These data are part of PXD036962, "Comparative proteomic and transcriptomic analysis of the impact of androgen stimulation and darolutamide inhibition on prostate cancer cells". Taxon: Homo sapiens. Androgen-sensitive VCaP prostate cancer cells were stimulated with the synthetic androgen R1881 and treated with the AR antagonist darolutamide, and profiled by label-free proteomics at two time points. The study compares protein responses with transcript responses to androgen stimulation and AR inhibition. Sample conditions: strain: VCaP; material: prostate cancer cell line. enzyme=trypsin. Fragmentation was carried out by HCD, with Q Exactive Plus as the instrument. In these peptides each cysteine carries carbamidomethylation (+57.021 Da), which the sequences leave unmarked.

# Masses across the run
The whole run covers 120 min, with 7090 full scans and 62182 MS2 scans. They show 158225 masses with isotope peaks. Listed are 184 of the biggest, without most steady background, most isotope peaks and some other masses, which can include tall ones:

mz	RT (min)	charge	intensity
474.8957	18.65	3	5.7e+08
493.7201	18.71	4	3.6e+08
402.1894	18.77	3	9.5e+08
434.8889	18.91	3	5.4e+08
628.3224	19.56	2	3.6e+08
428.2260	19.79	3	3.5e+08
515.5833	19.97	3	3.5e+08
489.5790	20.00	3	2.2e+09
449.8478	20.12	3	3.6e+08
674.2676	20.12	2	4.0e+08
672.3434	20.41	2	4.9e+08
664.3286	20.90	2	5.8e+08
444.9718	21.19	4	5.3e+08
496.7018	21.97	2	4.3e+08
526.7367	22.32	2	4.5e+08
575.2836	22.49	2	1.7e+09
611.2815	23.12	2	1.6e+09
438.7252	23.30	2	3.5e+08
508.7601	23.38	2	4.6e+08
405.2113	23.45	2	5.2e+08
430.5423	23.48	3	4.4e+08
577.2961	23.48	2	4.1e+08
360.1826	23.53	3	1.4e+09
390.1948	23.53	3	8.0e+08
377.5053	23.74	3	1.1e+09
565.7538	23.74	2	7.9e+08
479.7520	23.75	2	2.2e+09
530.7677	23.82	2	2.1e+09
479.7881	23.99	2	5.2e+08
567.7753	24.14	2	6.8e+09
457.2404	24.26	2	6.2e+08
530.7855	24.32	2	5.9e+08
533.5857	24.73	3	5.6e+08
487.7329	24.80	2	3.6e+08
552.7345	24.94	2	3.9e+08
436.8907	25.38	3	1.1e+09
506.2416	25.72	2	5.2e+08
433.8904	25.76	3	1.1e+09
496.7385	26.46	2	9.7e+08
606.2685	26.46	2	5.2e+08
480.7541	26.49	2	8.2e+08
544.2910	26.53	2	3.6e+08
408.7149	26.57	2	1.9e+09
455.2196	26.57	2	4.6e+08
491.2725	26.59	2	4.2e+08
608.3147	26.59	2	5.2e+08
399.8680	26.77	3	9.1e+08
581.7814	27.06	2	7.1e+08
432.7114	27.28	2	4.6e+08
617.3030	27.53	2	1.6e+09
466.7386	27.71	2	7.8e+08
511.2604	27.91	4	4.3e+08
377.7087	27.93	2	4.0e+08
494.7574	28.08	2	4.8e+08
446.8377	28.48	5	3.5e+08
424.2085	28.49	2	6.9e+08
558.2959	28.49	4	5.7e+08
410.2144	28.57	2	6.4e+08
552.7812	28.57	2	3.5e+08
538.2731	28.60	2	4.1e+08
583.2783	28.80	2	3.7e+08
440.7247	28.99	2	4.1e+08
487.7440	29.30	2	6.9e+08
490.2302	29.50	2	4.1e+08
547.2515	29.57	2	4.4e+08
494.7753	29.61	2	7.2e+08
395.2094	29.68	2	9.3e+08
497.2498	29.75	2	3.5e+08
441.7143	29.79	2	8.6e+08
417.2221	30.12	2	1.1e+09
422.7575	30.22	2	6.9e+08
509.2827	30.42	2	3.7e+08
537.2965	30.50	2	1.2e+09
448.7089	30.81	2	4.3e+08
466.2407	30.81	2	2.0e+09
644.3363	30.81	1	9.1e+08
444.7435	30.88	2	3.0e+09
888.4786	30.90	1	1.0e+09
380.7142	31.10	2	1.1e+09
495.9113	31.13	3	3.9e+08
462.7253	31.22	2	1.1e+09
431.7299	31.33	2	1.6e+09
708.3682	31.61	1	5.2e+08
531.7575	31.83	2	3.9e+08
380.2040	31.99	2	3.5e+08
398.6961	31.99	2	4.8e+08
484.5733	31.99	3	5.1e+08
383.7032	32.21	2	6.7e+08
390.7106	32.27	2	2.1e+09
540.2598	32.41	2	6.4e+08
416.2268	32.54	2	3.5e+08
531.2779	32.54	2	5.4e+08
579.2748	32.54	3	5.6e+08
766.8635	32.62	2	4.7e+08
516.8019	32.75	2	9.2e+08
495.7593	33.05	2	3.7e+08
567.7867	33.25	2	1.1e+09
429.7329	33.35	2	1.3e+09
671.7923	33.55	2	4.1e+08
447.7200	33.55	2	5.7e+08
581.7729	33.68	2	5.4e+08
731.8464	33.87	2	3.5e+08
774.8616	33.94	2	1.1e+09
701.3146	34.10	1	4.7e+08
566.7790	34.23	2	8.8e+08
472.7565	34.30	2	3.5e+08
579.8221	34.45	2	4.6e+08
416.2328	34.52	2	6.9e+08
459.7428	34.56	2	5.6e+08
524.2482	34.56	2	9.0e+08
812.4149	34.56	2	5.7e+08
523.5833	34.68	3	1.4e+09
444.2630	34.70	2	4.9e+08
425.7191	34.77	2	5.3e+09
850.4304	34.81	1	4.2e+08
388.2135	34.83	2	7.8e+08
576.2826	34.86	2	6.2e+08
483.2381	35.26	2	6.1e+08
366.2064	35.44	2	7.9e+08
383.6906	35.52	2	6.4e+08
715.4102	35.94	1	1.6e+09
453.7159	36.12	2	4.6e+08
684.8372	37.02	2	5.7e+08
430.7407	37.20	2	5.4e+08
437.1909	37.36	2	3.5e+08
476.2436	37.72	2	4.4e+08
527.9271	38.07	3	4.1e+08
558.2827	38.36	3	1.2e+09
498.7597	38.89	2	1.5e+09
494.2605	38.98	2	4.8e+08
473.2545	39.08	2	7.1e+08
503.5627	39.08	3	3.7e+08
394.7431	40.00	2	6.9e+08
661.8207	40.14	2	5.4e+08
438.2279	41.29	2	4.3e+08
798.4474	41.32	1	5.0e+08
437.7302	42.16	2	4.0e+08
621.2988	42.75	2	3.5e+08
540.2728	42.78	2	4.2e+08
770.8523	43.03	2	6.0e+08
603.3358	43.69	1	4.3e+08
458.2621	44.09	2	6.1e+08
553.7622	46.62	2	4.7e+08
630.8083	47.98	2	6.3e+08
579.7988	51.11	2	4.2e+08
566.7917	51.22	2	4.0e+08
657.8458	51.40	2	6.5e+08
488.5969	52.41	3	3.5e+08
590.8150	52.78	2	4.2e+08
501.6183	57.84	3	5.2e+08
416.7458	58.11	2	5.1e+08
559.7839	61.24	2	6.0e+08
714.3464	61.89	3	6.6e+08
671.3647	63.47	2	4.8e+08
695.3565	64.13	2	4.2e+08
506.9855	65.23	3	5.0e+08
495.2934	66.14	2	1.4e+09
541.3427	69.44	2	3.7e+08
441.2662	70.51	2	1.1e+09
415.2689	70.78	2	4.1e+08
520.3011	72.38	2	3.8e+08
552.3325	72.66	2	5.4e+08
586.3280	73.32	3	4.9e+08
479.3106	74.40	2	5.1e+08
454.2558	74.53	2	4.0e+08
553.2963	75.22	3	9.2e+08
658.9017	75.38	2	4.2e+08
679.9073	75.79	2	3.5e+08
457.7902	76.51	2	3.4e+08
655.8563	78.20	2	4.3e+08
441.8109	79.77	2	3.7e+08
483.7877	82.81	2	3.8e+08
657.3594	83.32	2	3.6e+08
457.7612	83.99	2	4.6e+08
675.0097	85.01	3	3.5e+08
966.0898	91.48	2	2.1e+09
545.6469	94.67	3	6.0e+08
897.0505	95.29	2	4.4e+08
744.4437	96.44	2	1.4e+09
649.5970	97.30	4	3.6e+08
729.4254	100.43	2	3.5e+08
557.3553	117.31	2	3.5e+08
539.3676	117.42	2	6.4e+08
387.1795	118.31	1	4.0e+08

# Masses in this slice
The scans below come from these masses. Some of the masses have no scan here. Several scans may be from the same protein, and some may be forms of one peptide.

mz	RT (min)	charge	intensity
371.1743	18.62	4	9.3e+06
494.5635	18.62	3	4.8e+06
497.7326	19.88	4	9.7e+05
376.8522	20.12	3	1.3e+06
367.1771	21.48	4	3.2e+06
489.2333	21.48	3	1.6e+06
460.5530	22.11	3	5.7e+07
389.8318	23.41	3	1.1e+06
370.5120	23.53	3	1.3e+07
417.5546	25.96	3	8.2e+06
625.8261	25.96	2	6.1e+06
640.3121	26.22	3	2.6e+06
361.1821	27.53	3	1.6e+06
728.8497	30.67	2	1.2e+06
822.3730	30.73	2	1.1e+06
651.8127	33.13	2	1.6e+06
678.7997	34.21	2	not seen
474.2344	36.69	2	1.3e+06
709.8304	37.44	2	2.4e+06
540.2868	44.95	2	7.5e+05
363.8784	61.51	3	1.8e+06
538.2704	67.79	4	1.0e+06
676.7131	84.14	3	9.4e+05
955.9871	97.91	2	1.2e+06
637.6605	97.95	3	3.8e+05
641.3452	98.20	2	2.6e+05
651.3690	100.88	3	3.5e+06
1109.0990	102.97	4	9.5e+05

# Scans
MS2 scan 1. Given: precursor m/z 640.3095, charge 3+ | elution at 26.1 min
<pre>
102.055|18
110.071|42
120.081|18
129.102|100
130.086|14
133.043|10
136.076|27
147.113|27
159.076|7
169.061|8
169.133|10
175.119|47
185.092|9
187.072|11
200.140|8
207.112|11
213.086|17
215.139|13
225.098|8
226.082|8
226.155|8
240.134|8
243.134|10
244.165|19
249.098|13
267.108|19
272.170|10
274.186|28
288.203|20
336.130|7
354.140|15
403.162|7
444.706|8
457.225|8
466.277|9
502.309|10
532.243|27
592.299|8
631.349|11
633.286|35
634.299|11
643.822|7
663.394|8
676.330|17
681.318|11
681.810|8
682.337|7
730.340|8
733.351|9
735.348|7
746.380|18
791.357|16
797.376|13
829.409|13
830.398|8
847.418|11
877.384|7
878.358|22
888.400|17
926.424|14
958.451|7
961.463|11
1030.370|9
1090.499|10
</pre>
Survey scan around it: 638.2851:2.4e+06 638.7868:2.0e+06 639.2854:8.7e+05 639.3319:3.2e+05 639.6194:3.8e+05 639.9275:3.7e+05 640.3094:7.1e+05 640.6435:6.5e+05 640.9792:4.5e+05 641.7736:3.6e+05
Ranking:
1. KPDYEPVENTDEAQK(fo)K - 85%
2. something else - 15%
Peak assignments: {"102.055": "E immonium", "129.102": "y1-H2O", "130.086": "y1-NH3", "136.076": "Y immonium", "147.113": "y1", "226.155": "b2", "631.349": "y5", "633.286": "b5", "634.299": "precursor-H2O 3+", "643.822": "y11 2+", "730.340": "b6", "829.409": "b7", "830.398": "y7-NH3", "847.418": "y7", "958.451": "b8", "961.463": "y8", "1090.499": "y9"}

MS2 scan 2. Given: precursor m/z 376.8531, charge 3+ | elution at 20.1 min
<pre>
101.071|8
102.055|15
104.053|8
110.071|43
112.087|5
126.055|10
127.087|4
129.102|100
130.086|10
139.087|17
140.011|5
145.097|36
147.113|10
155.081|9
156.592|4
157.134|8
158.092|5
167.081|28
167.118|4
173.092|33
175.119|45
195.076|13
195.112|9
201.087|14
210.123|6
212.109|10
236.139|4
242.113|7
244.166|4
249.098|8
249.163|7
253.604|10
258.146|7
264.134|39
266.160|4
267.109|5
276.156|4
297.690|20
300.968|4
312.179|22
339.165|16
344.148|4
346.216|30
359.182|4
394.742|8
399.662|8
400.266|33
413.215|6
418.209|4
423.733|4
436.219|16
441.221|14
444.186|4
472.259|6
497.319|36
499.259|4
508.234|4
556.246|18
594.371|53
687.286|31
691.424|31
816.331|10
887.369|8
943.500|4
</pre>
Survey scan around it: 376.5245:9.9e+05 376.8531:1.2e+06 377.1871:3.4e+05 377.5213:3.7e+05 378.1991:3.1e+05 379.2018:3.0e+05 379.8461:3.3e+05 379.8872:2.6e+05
Ranking:
1. LKAEMDEHR - 99%
Peak assignments: {"102.055": "E immonium", "104.053": "M immonium", "110.071": "H immonium", "112.087": "R-NH3 immonium", "156.592": "y2 2+", "158.092": "y1-NH3", "175.119": "y1", "212.109": "y3-H2O 2+", "312.179": "y2", "344.148": "y5 2+", "399.662": "y6-H2O 2+", "441.221": "y3", "444.186": "y7 2+", "508.234": "y8 2+", "556.246": "y4", "687.286": "y5", "816.331": "y6", "887.369": "y7"}

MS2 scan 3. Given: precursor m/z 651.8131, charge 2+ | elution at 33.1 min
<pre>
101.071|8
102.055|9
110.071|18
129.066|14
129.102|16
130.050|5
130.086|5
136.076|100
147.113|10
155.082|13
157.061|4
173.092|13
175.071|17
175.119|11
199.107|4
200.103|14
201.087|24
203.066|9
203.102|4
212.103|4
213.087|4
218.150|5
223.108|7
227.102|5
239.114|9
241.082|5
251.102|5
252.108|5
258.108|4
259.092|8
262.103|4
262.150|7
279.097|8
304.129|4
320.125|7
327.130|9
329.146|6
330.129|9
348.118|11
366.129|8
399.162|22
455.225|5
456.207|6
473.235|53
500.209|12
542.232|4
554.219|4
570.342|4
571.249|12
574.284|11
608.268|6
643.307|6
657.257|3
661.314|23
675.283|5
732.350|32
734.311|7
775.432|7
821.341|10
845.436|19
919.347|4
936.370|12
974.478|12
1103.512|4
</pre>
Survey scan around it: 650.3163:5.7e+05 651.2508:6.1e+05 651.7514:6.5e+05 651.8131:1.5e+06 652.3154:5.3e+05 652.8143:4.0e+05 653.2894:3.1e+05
Ranking:
1. GAAEELASTPNDK - 99%
Peak assignments: {"101.071": "a2", "102.055": "E immonium", "129.066": "b2", "129.102": "y1-H2O", "130.086": "y1-NH3", "147.113": "y1", "200.103": "b3", "327.130": "int(PND)", "329.146": "b4", "330.129": "int(AEE)", "455.225": "y4-H2O", "456.207": "y4-NH3", "473.235": "y4", "574.284": "y5", "661.314": "y6", "732.350": "y7", "845.436": "y8", "974.478": "y9", "1103.512": "y10"}

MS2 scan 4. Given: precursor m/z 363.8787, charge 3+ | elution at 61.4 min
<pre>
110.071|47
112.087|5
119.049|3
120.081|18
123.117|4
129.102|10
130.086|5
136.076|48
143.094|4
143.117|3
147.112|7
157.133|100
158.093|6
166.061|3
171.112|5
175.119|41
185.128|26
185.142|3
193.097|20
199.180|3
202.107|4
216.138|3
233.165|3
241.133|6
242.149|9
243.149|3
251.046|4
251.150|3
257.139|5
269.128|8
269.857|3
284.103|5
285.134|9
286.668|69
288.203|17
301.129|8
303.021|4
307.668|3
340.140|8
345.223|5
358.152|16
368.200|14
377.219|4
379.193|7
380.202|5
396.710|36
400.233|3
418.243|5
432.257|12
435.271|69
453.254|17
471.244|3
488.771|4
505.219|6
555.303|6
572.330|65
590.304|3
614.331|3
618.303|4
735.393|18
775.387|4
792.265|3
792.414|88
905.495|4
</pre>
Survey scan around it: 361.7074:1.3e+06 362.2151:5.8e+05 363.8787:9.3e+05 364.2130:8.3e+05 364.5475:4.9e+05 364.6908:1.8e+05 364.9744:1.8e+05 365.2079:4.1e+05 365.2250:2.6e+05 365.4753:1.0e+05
Ranking:
1. LALGYHFLR - 99%
Peak assignments: {"110.071": "H immonium", "112.087": "R-NH3 immonium", "120.081": "F immonium", "136.076": "Y immonium", "143.117": "int(LG-CO)", "157.133": "a2", "158.093": "y1-NH3", "171.112": "int(LG)", "175.119": "y1", "185.128": "b2", "242.149": "int(ALG)", "257.139": "int(HF-CO)", "285.134": "int(HF)", "286.668": "y4 2+", "288.203": "y2", "301.129": "int(YH)", "358.152": "int(GYH)", "368.200": "y5 2+", "396.710": "y6 2+", "418.243": "y3-NH3", "435.271": "y3", "453.254": "y7 2+", "488.771": "y8 2+", "505.219": "int(GYHF)", "555.303": "y4-NH3", "572.330": "y4", "735.393": "y5", "775.387": "y6-NH3", "792.414": "y6", "905.495": "y7"}

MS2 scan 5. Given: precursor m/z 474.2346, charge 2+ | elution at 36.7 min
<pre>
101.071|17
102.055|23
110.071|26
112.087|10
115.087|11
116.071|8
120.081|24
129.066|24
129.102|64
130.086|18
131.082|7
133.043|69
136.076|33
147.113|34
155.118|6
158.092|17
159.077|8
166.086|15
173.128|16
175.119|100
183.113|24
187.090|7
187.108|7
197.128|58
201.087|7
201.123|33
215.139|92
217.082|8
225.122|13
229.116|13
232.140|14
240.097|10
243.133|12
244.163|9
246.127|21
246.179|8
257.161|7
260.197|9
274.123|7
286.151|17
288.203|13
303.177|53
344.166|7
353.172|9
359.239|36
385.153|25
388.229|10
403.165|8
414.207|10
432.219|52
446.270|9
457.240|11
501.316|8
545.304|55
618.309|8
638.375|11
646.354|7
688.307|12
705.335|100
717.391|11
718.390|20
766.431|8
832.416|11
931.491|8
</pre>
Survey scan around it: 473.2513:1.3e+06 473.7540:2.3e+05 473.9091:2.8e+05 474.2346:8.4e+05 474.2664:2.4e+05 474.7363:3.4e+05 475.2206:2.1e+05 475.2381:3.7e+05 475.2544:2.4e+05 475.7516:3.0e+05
Ranking:
1. EICLEQR - 99%
Peak assignments: {"101.071": "Q immonium", "102.055": "a1", "112.087": "R-NH3 immonium", "133.043": "C(cam) immonium", "158.092": "y1-NH3", "175.119": "y1", "215.139": "a2", "225.122": "b2-H2O", "243.133": "b2", "246.127": "int(IC-CO)", "274.123": "int(IC)", "286.151": "y2-NH3", "303.177": "y2", "344.166": "y5-H2O 2+", "353.172": "y5 2+", "385.153": "b3-H2O", "403.165": "b3", "414.207": "y3-H2O", "432.219": "y3", "545.304": "y4", "688.307": "y5-NH3", "705.335": "y5"}

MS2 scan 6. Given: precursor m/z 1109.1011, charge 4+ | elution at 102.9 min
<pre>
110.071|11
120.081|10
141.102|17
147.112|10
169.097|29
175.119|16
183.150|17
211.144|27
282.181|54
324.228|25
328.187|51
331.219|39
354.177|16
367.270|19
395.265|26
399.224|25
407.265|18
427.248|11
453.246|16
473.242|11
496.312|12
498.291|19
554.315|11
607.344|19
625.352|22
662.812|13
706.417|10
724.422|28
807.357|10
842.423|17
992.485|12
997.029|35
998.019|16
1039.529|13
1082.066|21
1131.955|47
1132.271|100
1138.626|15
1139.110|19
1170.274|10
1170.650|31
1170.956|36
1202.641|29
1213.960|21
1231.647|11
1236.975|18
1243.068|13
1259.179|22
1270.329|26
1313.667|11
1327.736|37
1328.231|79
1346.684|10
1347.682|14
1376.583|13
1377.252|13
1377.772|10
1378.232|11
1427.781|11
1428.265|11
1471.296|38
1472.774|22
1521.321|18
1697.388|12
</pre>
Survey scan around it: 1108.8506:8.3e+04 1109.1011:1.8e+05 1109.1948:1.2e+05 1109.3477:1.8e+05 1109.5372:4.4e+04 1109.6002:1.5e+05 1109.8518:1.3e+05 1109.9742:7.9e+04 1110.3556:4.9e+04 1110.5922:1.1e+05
Ranking:
1. APLLTEVAEDPQQVSTVHLQLGLPLVFIVSQQATYEADRR isolated at M+1 - 95%
Peak assignments: {"110.071": "H immonium", "120.081": "F immonium", "141.102": "a2", "169.097": "b2", "175.119": "y1", "183.150": "int(PL-CO)", "211.144": "int(PL)", "282.181": "b3", "324.228": "int(PLL)", "331.219": "y2", "354.177": "int(PQQ)", "367.270": "a4", "395.265": "b4", "453.246": "int(PQQV)", "496.312": "b5", "554.315": "int(PLLTE)", "607.344": "b6-H2O", "625.352": "b6", "662.812": "y11 2+", "706.417": "b7-H2O", "724.422": "b7", "842.423": "y14 2+", "997.029": "y17 2+", "1039.529": "b10", "1082.066": "y19 2+", "1131.955": "y30 3+", "1138.626": "y20 2+", "1170.274": "y31 3+", "1202.641": "y21 2+", "1236.975": "y33 3+", "1259.179": "y22 2+", "1327.736": "y23 2+", "1328.231": "y23 2+ isotope", "1346.684": "y36 3+", "1377.252": "y24 2+", "1427.781": "y25 2+", "1471.296": "y26 2+", "1697.388": "y30 2+"}

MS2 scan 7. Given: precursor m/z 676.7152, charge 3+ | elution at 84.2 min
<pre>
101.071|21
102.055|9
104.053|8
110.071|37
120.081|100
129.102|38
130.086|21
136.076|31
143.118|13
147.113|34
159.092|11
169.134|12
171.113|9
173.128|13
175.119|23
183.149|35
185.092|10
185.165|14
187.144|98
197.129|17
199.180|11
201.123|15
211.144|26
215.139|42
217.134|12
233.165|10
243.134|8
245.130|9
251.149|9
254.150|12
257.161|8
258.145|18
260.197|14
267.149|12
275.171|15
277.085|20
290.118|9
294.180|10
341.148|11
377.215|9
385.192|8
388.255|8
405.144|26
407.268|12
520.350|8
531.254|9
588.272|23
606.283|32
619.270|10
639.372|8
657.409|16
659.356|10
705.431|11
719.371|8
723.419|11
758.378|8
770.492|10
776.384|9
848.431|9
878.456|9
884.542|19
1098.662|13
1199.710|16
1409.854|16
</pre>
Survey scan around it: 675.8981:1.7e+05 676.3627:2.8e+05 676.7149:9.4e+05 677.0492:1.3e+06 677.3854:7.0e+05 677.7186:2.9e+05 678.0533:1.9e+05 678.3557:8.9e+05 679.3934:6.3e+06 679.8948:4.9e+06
Ranking:
1. TLM(ox)EQPLTTLNIHLFIK - 99%
Peak assignments: {"101.071": "Q immonium", "102.055": "E immonium", "104.053": "M immonium", "110.071": "H immonium", "120.081": "F immonium", "129.102": "y1-H2O", "130.086": "y1-NH3", "147.113": "y1", "183.149": "int(PL-CO)", "187.144": "a2", "197.129": "b2-H2O", "211.144": "int(PL)", "215.139": "b2", "251.149": "int(IH)", "260.197": "y2", "277.085": "int(M(ox)E)", "405.144": "int(M(ox)EQ)", "407.268": "y3", "520.350": "y4", "619.270": "b5", "657.409": "y5", "705.431": "y12 2+", "770.492": "y6", "884.542": "y7", "1098.662": "y9", "1199.710": "y10", "1409.854": "y12"}

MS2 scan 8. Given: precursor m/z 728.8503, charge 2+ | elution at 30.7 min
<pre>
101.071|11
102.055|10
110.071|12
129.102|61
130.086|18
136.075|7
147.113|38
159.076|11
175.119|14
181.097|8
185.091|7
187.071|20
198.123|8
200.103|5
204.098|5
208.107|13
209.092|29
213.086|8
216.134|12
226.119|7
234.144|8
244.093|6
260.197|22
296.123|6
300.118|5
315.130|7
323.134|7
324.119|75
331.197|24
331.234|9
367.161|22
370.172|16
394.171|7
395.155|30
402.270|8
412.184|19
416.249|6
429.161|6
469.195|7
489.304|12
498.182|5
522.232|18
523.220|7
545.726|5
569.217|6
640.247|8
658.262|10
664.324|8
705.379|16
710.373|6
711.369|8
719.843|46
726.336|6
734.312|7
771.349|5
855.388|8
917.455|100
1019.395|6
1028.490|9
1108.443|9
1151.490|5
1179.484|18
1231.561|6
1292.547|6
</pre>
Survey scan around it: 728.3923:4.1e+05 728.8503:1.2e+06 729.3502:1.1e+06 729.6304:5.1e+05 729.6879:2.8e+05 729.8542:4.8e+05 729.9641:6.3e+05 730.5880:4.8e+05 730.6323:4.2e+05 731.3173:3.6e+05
Ranking:
1. QPDAQPDSESAALK - 99%
Peak assignments: {"101.071": "a1", "102.055": "E immonium", "129.102": "y1-H2O", "130.086": "y1-NH3", "147.113": "y1", "159.076": "int(SA)", "185.091": "int(PD-CO)", "187.071": "int(DA)", "198.123": "a2", "200.103": "int(AQ)", "208.107": "b2-H2O", "209.092": "b2-NH3", "213.086": "int(PD)", "226.119": "b2", "260.197": "y2", "300.118": "int(PDS)", "315.130": "int(DAQ)", "323.134": "b3-H2O", "324.119": "b3-NH3", "331.234": "y3", "394.171": "b4-H2O", "395.155": "b4-NH3", "402.270": "y4", "412.184": "b4", "429.161": "int(PDSE)", "489.304": "y5", "522.232": "b5-H2O", "523.220": "b5-NH3", "705.379": "y7", "719.843": "precursor-H2O 2+", "734.312": "b7-H2O", "917.455": "y9", "1028.490": "y10-NH3", "1108.443": "b11-H2O", "1179.484": "b12-H2O"}

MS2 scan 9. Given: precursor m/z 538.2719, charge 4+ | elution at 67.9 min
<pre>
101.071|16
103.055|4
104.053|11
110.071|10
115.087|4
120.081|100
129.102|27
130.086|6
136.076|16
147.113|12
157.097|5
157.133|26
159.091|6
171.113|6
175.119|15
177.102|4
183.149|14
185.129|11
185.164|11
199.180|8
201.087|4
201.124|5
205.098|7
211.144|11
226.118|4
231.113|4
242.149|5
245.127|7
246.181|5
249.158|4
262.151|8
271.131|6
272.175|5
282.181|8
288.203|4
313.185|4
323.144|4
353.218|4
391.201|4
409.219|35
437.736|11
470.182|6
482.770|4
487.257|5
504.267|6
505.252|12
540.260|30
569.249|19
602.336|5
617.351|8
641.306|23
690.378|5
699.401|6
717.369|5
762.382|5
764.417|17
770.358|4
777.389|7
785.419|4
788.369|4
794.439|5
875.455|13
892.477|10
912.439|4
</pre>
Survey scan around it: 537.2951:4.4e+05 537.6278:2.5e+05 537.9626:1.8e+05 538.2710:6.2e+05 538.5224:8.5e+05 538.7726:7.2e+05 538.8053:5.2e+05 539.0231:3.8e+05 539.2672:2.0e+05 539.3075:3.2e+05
Ranking:
1. GAGHM(ox)VPTDKPLAAFTMFSR - 90%
Peak assignments: {"101.071": "a2", "104.053": "M immonium", "110.071": "H immonium", "120.081": "F immonium", "157.133": "int(LA-CO)", "175.119": "y1", "183.149": "int(PL-CO)", "185.129": "int(LA)", "211.144": "int(PL)", "245.127": "y2-NH3", "262.151": "y2", "282.181": "int(PLA)", "323.144": "b4", "353.218": "int(PLAA)", "409.219": "y3", "470.182": "b5", "505.252": "b6-CH4SO", "540.260": "y4", "569.249": "b6", "641.306": "y5", "770.358": "y6-H2O", "788.369": "y6", "912.439": "y8-H2O"}

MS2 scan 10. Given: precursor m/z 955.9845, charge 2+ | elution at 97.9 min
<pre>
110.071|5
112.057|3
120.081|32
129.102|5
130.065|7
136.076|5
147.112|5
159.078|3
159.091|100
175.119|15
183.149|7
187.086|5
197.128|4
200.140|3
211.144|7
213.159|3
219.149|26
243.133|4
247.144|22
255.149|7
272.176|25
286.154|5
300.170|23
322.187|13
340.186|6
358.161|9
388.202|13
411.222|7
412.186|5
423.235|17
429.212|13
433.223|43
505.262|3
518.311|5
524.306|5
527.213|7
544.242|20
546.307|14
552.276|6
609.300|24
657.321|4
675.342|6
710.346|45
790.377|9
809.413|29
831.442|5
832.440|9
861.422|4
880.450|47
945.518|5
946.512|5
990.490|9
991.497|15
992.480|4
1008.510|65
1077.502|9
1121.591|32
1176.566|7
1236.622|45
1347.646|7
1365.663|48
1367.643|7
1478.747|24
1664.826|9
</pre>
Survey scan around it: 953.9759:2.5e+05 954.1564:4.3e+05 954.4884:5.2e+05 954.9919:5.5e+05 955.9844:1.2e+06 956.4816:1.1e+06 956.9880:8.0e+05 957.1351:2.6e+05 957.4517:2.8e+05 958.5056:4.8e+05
Ranking:
1. FVWLEDIQAVTGETFR - 99%
Peak assignments: {"120.081": "F immonium", "159.078": "int(TG)", "159.091": "W immonium", "175.119": "y1", "219.149": "a2", "243.133": "int(LE)", "247.144": "b2", "272.176": "int(WL-CO)", "286.154": "int(VW)", "300.170": "int(WL)", "322.187": "y2", "358.161": "int(LED)", "423.235": "y3", "429.212": "int(WLE)", "433.223": "b3", "518.311": "a4", "544.242": "int(WLED)", "546.307": "b4", "552.276": "y4", "609.300": "y5", "675.342": "b5", "710.346": "y6", "790.377": "b6", "809.413": "y7", "880.450": "y8", "990.490": "y9-H2O", "1008.510": "y9", "1121.591": "y10", "1236.622": "y11", "1347.646": "y12-H2O", "1365.663": "y12", "1478.747": "y13", "1664.826": "y14"}

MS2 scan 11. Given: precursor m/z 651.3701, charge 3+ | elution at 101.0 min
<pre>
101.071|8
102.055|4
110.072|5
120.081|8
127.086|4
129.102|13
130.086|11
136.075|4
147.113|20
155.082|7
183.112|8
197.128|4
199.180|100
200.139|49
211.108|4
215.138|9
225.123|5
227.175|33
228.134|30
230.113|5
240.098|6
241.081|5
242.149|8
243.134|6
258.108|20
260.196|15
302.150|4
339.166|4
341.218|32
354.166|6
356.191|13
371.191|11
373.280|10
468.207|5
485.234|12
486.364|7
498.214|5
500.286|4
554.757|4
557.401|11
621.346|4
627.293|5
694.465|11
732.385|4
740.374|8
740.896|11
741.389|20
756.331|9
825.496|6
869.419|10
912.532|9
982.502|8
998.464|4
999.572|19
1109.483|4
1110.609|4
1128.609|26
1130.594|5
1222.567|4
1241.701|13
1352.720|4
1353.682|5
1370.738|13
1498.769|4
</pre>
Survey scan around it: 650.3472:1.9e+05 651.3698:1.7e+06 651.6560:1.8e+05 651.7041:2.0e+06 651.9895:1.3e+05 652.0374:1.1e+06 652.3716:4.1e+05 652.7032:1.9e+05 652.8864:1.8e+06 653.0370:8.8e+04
Ranking:
1. IINIQEIESSMHALLLK - 99%
Peak assignments: {"101.071": "Q immonium", "102.055": "E immonium", "110.072": "H immonium", "129.102": "y1-H2O", "130.086": "y1-NH3", "147.113": "y1", "199.180": "a2", "200.139": "int(IN-CO)", "215.138": "int(EI-CO)", "225.123": "int(EI-H2O)", "227.175": "b2", "228.134": "int(IN)", "230.113": "int(QE-CO)", "240.098": "int(QE-H2O)", "242.149": "int(IQ)", "243.134": "int(EI)", "258.108": "int(QE)", "260.196": "y2", "341.218": "b3", "356.191": "int(NIQ)", "371.191": "int(IQE)", "373.280": "y3", "485.234": "int(NIQE)", "486.364": "y4", "500.286": "y9 2+", "557.401": "y5", "621.346": "y11 2+", "694.465": "y6", "740.896": "y13-H2O 2+", "741.389": "y13-NH3 2+", "825.496": "y7", "912.532": "y8", "999.572": "y9", "1128.609": "y10", "1241.701": "y11", "1352.720": "y12-H2O", "1370.738": "y12"}

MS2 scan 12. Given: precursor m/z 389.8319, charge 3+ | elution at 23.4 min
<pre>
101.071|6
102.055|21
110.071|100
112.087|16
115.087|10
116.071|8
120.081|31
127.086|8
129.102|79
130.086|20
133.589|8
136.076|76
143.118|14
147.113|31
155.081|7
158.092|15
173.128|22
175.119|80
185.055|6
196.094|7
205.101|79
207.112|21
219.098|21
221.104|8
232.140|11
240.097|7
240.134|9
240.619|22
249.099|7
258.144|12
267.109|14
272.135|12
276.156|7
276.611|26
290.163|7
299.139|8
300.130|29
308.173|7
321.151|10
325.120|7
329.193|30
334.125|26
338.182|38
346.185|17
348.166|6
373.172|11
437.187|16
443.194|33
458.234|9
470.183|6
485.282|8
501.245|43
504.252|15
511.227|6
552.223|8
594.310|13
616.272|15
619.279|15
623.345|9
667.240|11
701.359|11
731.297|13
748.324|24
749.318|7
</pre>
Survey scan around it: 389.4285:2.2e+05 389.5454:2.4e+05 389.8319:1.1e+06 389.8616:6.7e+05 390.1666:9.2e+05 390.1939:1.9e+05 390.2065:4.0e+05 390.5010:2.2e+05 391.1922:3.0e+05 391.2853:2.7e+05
Ranking:
1. (fo)-DRHDDYYR - 85%
2. something else - 15%
Peak assignments: {"110.071": "H immonium", "112.087": "R-NH3 immonium", "136.076": "Y immonium", "158.092": "y1-NH3", "175.119": "y1", "219.098": "b3 2+", "272.135": "a2", "276.611": "b4 2+", "300.130": "b2", "325.120": "b5-H2O 2+", "334.125": "b5 2+", "338.182": "y2", "437.187": "b3", "501.245": "y3", "616.272": "y4", "667.240": "b5", "731.297": "y5"}

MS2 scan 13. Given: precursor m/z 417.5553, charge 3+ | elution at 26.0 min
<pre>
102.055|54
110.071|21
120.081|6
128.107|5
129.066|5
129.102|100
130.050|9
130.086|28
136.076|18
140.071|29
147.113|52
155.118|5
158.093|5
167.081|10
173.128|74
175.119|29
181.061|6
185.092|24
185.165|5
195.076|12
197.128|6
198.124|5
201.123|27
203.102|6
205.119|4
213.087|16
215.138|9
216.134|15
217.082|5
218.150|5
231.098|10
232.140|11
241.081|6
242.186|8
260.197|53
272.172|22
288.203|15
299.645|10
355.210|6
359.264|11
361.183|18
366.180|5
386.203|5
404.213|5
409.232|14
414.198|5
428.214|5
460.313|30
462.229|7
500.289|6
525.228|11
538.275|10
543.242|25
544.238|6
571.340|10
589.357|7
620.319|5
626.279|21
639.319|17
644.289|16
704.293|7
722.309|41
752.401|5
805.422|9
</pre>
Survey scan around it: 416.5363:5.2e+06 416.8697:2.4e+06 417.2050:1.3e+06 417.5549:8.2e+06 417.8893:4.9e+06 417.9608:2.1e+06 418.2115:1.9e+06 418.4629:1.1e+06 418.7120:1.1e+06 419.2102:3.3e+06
Ranking:
1. ETSKDTETVLK - 99%
Peak assignments: {"102.055": "a1", "129.102": "y1-H2O", "130.086": "y1-NH3", "147.113": "y1", "203.102": "a2", "213.087": "b2-H2O", "231.098": "b2", "242.186": "y2-H2O", "260.197": "y2", "359.264": "y3", "428.214": "b4-H2O", "460.313": "y4", "543.242": "b5-H2O", "571.340": "y5-H2O", "589.357": "y5", "644.289": "b6-H2O", "805.422": "y7"}

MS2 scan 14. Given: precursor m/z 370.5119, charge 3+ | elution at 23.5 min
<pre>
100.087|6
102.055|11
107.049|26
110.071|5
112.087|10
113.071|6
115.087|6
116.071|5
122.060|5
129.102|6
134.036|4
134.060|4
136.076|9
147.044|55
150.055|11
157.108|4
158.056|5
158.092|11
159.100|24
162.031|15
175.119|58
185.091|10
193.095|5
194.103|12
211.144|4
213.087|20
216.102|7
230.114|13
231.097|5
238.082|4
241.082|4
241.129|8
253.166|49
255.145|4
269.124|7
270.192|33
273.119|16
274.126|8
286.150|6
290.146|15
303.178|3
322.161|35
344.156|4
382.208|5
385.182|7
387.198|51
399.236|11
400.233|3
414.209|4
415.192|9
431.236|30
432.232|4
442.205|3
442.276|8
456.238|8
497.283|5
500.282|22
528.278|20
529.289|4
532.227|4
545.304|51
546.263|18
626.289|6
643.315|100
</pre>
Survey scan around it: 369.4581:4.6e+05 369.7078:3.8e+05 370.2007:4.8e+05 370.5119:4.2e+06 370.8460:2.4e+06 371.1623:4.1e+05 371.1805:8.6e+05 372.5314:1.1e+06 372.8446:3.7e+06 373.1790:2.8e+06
Ranking:
1. (fo)-TRIEDEYR - 65%
2. T(fo)RIEDEYR - 10%
3. something else - 25%
Peak assignments for the first candidate: {"102.055": "a1", "112.087": "R-NH3 immonium", "136.076": "Y immonium", "157.108": "y1-H2O", "158.092": "y1-NH3", "175.119": "y1", "269.124": "b2-NH3", "286.150": "b2", "322.161": "b5 2+", "382.208": "b3-NH3", "399.236": "b3", "500.282": "a4", "528.278": "b4", "643.315": "b5"}

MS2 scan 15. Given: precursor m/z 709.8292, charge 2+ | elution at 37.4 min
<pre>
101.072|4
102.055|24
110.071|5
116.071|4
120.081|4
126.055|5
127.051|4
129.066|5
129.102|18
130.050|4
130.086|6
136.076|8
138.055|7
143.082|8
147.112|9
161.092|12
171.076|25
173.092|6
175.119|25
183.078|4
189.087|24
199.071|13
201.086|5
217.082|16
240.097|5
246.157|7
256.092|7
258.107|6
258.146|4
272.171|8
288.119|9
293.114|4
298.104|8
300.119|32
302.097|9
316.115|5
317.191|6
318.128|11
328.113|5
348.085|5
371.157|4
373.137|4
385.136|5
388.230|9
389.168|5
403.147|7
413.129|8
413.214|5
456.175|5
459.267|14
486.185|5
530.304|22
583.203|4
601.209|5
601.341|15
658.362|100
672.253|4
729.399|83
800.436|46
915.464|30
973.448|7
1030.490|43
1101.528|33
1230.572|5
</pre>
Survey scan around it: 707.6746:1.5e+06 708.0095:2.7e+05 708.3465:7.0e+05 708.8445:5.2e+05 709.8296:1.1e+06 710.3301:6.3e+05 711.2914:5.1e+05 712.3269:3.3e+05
Ranking:
1. TSEADDAAGAAAAAAR - 99%
Peak assignments: {"101.072": "int(AG-CO)", "102.055": "E immonium", "129.066": "int(AG)", "143.082": "int(AA)", "161.092": "a2", "171.076": "b2-H2O", "173.092": "int(EA-CO)", "175.119": "y1", "183.078": "int(EA-H2O)", "189.087": "b2", "199.071": "int(SE-H2O)", "201.086": "int(EA)", "217.082": "int(SE)", "246.157": "y2", "258.107": "int(DAA)", "288.119": "int(SEA)", "298.104": "int(EAD-H2O)", "300.119": "b3-H2O", "302.097": "int(ADD)", "316.115": "int(EAD)", "317.191": "y3", "318.128": "b3", "371.157": "b4-H2O", "373.137": "int(ADDA)", "388.230": "y4", "389.168": "b4", "403.147": "int(SEAD)", "459.267": "y5", "486.185": "b5-H2O", "530.304": "y6", "601.209": "b6-H2O", "601.341": "y7", "658.362": "y8", "729.399": "y9", "800.436": "y10", "915.464": "y11", "1030.490": "y12", "1101.528": "y13", "1230.572": "y14"}

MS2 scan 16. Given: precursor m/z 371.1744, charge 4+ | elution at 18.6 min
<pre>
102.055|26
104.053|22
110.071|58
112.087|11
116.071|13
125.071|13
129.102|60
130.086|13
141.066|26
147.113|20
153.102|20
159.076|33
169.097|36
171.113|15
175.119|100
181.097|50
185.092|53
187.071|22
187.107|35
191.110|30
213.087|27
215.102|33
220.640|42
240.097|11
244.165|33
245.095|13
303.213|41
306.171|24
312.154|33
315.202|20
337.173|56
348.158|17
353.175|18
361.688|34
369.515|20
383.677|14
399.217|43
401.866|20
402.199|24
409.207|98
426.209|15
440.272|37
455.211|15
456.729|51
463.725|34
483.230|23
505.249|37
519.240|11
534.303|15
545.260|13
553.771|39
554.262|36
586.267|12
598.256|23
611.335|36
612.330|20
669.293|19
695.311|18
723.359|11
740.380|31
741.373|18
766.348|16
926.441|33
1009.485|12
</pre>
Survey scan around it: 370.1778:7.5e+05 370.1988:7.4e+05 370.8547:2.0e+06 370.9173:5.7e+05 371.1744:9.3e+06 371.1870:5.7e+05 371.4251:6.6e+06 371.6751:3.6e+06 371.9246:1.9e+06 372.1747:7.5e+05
Ranking:
1. VDPPM(ox)GEEGNHKR - 99%
Peak assignments: {"102.055": "E immonium", "104.053": "M immonium", "110.071": "H immonium", "112.087": "R-NH3 immonium", "175.119": "y1", "187.107": "a2", "215.102": "b2", "220.640": "y3 2+", "303.213": "y2", "306.171": "y5 2+", "312.154": "b3", "361.688": "y6-H2O 2+", "409.207": "b4", "426.209": "y7-H2O 2+", "440.272": "y3", "455.211": "y8-NH3 2+", "463.725": "y8 2+", "611.335": "y5", "723.359": "y6-NH3", "740.380": "y6", "926.441": "y8", "1009.485": "y9-CH4SO"}

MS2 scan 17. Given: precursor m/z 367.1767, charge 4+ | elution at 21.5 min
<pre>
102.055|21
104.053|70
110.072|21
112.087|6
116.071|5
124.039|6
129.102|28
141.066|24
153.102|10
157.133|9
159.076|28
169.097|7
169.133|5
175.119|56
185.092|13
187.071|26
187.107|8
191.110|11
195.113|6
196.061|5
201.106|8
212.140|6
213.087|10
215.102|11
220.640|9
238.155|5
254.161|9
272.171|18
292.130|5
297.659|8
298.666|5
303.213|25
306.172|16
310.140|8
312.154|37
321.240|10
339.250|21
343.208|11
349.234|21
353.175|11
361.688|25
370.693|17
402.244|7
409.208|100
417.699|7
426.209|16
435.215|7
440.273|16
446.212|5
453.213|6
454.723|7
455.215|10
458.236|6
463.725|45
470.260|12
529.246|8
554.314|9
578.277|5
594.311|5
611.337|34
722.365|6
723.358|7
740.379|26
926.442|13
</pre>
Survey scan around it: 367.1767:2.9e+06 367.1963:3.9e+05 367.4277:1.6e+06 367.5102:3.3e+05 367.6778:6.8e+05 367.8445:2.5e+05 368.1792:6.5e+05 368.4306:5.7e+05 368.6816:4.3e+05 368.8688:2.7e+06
Relative to scan 16, this peptide measures about 15.99 Da lighter. Shared peaks include scan 16's y2, y3, y3 2+, y5, y5 2+, y6, y8 and y8 2+.
Ranking:
1. VDPPMGEEGNHKR - 99%
Peak assignments: {"102.055": "E immonium", "104.053": "M immonium", "110.072": "H immonium", "112.087": "R-NH3 immonium", "159.076": "int(GE-CO)", "175.119": "y1", "185.092": "int(DP-CO)", "187.071": "int(GE)", "187.107": "a2", "195.113": "int(PP)", "213.087": "int(DP)", "215.102": "b2", "220.640": "y3 2+", "297.659": "y5-NH3 2+", "303.213": "y2", "306.172": "y5 2+", "310.140": "int(DPP)", "312.154": "b3", "361.688": "y6-H2O 2+", "370.693": "y6 2+", "409.208": "b4", "426.209": "y7-H2O 2+", "435.215": "y7 2+", "440.273": "y3", "454.723": "y8-H2O 2+", "455.215": "y8-NH3 2+", "463.725": "y8 2+", "529.246": "y9 2+", "554.314": "y4", "594.311": "y5-NH3", "611.337": "y5", "722.365": "y6-H2O", "723.358": "y6-NH3", "740.379": "y6", "926.442": "y8"}

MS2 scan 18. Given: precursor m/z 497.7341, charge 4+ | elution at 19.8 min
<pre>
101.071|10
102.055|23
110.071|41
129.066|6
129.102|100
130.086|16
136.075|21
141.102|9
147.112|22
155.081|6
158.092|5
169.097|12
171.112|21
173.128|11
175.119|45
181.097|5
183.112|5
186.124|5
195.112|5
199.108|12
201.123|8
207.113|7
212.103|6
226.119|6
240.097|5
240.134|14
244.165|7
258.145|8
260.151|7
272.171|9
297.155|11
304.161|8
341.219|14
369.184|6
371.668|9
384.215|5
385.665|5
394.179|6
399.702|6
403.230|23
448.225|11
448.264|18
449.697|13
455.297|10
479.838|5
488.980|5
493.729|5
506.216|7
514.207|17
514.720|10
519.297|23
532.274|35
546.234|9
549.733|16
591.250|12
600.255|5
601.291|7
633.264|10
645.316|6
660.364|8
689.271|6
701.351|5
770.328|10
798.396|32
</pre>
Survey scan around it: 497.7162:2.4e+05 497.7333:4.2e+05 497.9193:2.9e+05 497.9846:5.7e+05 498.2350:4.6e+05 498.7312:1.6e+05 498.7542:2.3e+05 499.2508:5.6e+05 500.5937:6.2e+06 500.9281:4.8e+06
Ranking:
1. RMEESHQEATEKEVER - 99%
Peak assignments: {"101.071": "Q immonium", "102.055": "E immonium", "110.071": "H immonium", "158.092": "y1-NH3", "175.119": "y1", "260.151": "a2", "304.161": "y2", "385.665": "b6 2+", "403.230": "y3", "449.697": "b7 2+", "514.207": "b8 2+", "532.274": "y4", "546.234": "b4", "549.733": "b9 2+", "591.250": "b10-H2O 2+", "600.255": "b10 2+", "601.291": "y10-NH3 2+", "633.264": "b5", "660.364": "y5", "770.328": "b6"}

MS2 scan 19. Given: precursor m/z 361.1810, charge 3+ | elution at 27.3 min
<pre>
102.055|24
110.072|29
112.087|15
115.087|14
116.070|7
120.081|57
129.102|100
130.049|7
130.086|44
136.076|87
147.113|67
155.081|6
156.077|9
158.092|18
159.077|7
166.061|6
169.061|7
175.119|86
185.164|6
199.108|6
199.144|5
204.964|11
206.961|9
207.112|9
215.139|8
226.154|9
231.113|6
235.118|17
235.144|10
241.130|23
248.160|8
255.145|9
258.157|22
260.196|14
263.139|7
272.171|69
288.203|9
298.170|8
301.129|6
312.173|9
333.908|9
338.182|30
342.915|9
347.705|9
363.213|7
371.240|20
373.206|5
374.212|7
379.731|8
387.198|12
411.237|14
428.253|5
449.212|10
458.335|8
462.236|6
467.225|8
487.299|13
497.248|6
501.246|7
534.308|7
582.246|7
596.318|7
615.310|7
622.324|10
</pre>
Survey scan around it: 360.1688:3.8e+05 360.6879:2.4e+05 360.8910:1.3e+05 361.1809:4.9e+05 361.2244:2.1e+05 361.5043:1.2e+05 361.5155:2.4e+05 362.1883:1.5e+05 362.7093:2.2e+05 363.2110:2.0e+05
Ranking:
1. TRIEDEYR - 99%
Peak assignments: {"102.055": "E immonium", "112.087": "R-NH3 immonium", "136.076": "Y immonium", "158.092": "y1-NH3", "175.119": "y1", "241.130": "b2-NH3", "258.157": "b2", "338.182": "y2", "371.240": "b3", "449.212": "y3-H2O", "467.225": "y3", "582.246": "y4", "615.310": "b5"}

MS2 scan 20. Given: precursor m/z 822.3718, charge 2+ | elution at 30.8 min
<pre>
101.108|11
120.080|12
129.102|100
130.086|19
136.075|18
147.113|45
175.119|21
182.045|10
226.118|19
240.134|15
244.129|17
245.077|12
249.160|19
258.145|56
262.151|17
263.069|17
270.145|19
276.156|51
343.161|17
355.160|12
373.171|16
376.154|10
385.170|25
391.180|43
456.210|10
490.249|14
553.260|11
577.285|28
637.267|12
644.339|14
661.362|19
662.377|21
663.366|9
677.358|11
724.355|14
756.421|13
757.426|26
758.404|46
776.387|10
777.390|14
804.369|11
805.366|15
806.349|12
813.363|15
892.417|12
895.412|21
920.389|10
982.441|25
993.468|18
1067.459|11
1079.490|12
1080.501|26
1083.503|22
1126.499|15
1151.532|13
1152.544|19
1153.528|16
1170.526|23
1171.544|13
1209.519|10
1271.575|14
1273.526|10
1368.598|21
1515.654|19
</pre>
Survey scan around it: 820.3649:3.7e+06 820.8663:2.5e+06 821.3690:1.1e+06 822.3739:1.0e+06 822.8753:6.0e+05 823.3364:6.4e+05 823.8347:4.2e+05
Ranking:
1. KDETSTSGNFSVDEK - 99%
Peak assignments: {"101.108": "a1", "120.080": "F immonium", "129.102": "y1-H2O", "130.086": "y1-NH3", "147.113": "y1", "226.118": "b2-H2O", "244.129": "b2", "245.077": "int(DE)", "258.145": "y2-H2O", "276.156": "y2", "355.160": "b3-H2O", "373.171": "b3", "391.180": "y3", "456.210": "b4-H2O", "490.249": "y4", "577.285": "y5", "724.355": "y6", "806.349": "b8", "813.363": "precursor-H2O 2+", "895.412": "y8", "920.389": "b9", "982.441": "y9", "1067.459": "b10", "1083.503": "y10", "1170.526": "y11", "1271.575": "y12", "1368.598": "b13", "1515.654": "y14"}

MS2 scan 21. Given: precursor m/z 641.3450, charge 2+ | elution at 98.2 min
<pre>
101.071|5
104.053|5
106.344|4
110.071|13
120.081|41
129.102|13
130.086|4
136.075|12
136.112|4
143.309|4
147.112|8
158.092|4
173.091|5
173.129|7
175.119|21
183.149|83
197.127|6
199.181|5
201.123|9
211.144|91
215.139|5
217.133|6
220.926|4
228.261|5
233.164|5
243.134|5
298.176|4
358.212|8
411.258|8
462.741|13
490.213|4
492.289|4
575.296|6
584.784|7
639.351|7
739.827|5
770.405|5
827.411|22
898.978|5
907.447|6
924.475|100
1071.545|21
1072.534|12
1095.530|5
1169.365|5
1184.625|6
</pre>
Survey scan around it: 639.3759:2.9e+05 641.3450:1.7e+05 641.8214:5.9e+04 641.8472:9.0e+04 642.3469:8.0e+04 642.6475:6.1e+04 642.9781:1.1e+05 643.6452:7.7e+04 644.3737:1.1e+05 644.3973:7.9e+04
Ranking:
1. PLFPGMGFIFR - 99%
Peak assignments: {"104.053": "M immonium", "120.081": "F immonium", "158.092": "y1-NH3", "175.119": "y1", "183.149": "a2", "211.144": "b2", "358.212": "b3", "462.741": "y8 2+", "490.213": "int(PGMGF)", "770.405": "y6", "907.447": "y8-NH3", "924.475": "y8", "1071.545": "y9", "1184.625": "y10"}

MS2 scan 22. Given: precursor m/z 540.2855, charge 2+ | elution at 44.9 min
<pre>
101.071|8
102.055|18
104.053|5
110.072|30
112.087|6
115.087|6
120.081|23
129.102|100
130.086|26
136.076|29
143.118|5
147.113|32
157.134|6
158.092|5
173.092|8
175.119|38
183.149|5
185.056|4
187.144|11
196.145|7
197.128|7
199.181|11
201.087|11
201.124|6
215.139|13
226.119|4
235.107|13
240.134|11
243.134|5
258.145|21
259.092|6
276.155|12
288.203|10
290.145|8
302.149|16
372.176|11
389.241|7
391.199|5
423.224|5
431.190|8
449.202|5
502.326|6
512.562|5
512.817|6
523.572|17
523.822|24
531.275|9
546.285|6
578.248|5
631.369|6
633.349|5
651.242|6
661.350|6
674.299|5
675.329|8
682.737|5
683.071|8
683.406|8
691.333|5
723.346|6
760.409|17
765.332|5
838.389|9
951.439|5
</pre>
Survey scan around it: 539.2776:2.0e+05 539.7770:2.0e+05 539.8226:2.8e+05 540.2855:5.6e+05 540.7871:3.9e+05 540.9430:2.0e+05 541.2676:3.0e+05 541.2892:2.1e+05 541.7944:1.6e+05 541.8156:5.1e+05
Ranking:
1. (fo)-YKEELIEK - 90%
Peak assignments: {"102.055": "E immonium", "129.102": "y1-H2O", "130.086": "y1-NH3", "136.076": "Y immonium", "147.113": "y1", "258.145": "y2-H2O", "276.155": "y2", "302.149": "b2-H2O", "372.176": "int(EEL)", "389.241": "y3", "431.190": "b3-H2O", "449.202": "b3", "502.326": "y4", "531.275": "precursor-H2O 2+", "578.248": "b4", "631.369": "y5", "674.299": "b5-NH3", "691.333": "b5", "760.409": "y6"}

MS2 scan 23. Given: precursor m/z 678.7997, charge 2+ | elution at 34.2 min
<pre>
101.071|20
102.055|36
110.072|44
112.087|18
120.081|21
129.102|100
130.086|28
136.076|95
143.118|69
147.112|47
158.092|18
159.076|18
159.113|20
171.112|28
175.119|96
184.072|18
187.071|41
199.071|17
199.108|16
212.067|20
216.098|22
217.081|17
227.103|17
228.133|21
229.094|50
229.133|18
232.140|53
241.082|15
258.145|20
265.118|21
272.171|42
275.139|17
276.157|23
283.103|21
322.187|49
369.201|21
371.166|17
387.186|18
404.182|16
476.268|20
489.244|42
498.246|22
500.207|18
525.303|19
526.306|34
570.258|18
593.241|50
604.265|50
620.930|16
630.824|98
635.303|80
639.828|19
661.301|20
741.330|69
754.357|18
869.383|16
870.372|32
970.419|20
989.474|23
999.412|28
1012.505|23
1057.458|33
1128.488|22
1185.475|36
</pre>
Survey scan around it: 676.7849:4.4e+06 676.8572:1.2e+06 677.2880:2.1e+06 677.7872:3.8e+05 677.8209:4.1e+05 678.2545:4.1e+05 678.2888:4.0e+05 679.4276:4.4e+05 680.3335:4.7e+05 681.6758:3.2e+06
Ranking: no peptide assigned

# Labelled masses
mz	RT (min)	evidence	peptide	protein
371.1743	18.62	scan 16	VDPPM(ox)GEEGNHKR	LARP1
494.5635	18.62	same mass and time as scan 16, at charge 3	VDPPM(ox)GEEGNHKR	LARP1
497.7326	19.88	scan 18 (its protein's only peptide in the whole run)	RMEESHQEATEKEVER	NSMCE4A (rests on one peptide)
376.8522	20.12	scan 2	LKAEMDEHR	TAOK1 (or a close relative)
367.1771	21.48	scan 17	VDPPMGEEGNHKR	LARP1
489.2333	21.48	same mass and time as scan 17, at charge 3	VDPPMGEEGNHKR	LARP1
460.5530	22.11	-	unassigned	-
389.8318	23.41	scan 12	(fo)-DRHDDYYR	CPSF6
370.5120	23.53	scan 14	(fo)-TRIEDEYR (uncertain)	JMY, if the peptide is right
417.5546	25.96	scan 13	ETSKDTETVLK	ARFGAP3
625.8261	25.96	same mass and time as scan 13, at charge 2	ETSKDTETVLK	ARFGAP3
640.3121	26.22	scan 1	KPDYEPVENTDEAQK(fo)K	ARFGAP3
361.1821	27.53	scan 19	TRIEDEYR	JMY
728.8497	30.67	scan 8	QPDAQPDSESAALK	NRDE2
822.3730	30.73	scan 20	KDETSTSGNFSVDEK	GCFC2
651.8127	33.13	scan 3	GAAEELASTPNDK	FAM117A
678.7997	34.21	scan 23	unassigned	-
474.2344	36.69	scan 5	EICLEQR	JMY
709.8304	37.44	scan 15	TSEADDAAGAAAAAAR	JMY
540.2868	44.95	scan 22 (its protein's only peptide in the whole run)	(fo)-YKEELIEK	RPL26L1 (rests on one peptide)
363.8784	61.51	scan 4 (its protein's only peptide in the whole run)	LALGYHFLR	UVSSA (rests on one peptide)
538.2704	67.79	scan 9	GAGHM(ox)VPTDKPLAAFTMFSR	CTSA
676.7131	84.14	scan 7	TLM(ox)EQPLTTLNIHLFIK	TXNDC16
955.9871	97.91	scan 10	FVWLEDIQAVTGETFR	NRDE2
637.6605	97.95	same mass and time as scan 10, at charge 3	FVWLEDIQAVTGETFR	NRDE2
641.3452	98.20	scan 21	PLFPGMGFIFR	FAM117A
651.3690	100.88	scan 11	IINIQEIESSMHALLLK	GCFC2
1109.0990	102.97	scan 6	APLLTEVAEDPQQVSTVHLQLGLPLVFIVSQQATYEADRR isolated at M+1	TXNDC16

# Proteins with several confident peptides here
- Scans 1 and 13: 2 peptides of ADP-ribosylation factor GTPase-activating protein 3 (ARFGAP3, Q9NP61). These scans cover residues 382-392 and 405-420 of its 516 residues.
- Scans 3 and 21: 2 peptides of Protein FAM117A (FAM117A, Q9C073). These scans cover residues 291-303 and 389-399 of its 453 residues.
- Scans 5, 15 and 19: 3 peptides of Junction-mediating and -regulatory protein (JMY, Q8N9B5). These scans cover residues 154-169, 496-502 and 642-649 of its 988 residues. Scan 14 may belong here too.
- Scans 6 and 7: 2 peptides of Thioredoxin domain-containing protein 16 (TXNDC16, Q9P2K2). These scans cover residues 229-245 and 249-288 of its 825 residues.
- Scans 8 and 10: 2 peptides of Nuclear exosome regulator NRDE2 (NRDE2, Q9H7Z3). These scans cover residues 149-164 and 295-308 of its 1164 residues.
- Scans 11 and 20: 2 peptides of Intron Large complex component GCFC2 (GCFC2, P16383). These scans cover residues 341-357 and 383-397 of its 781 residues.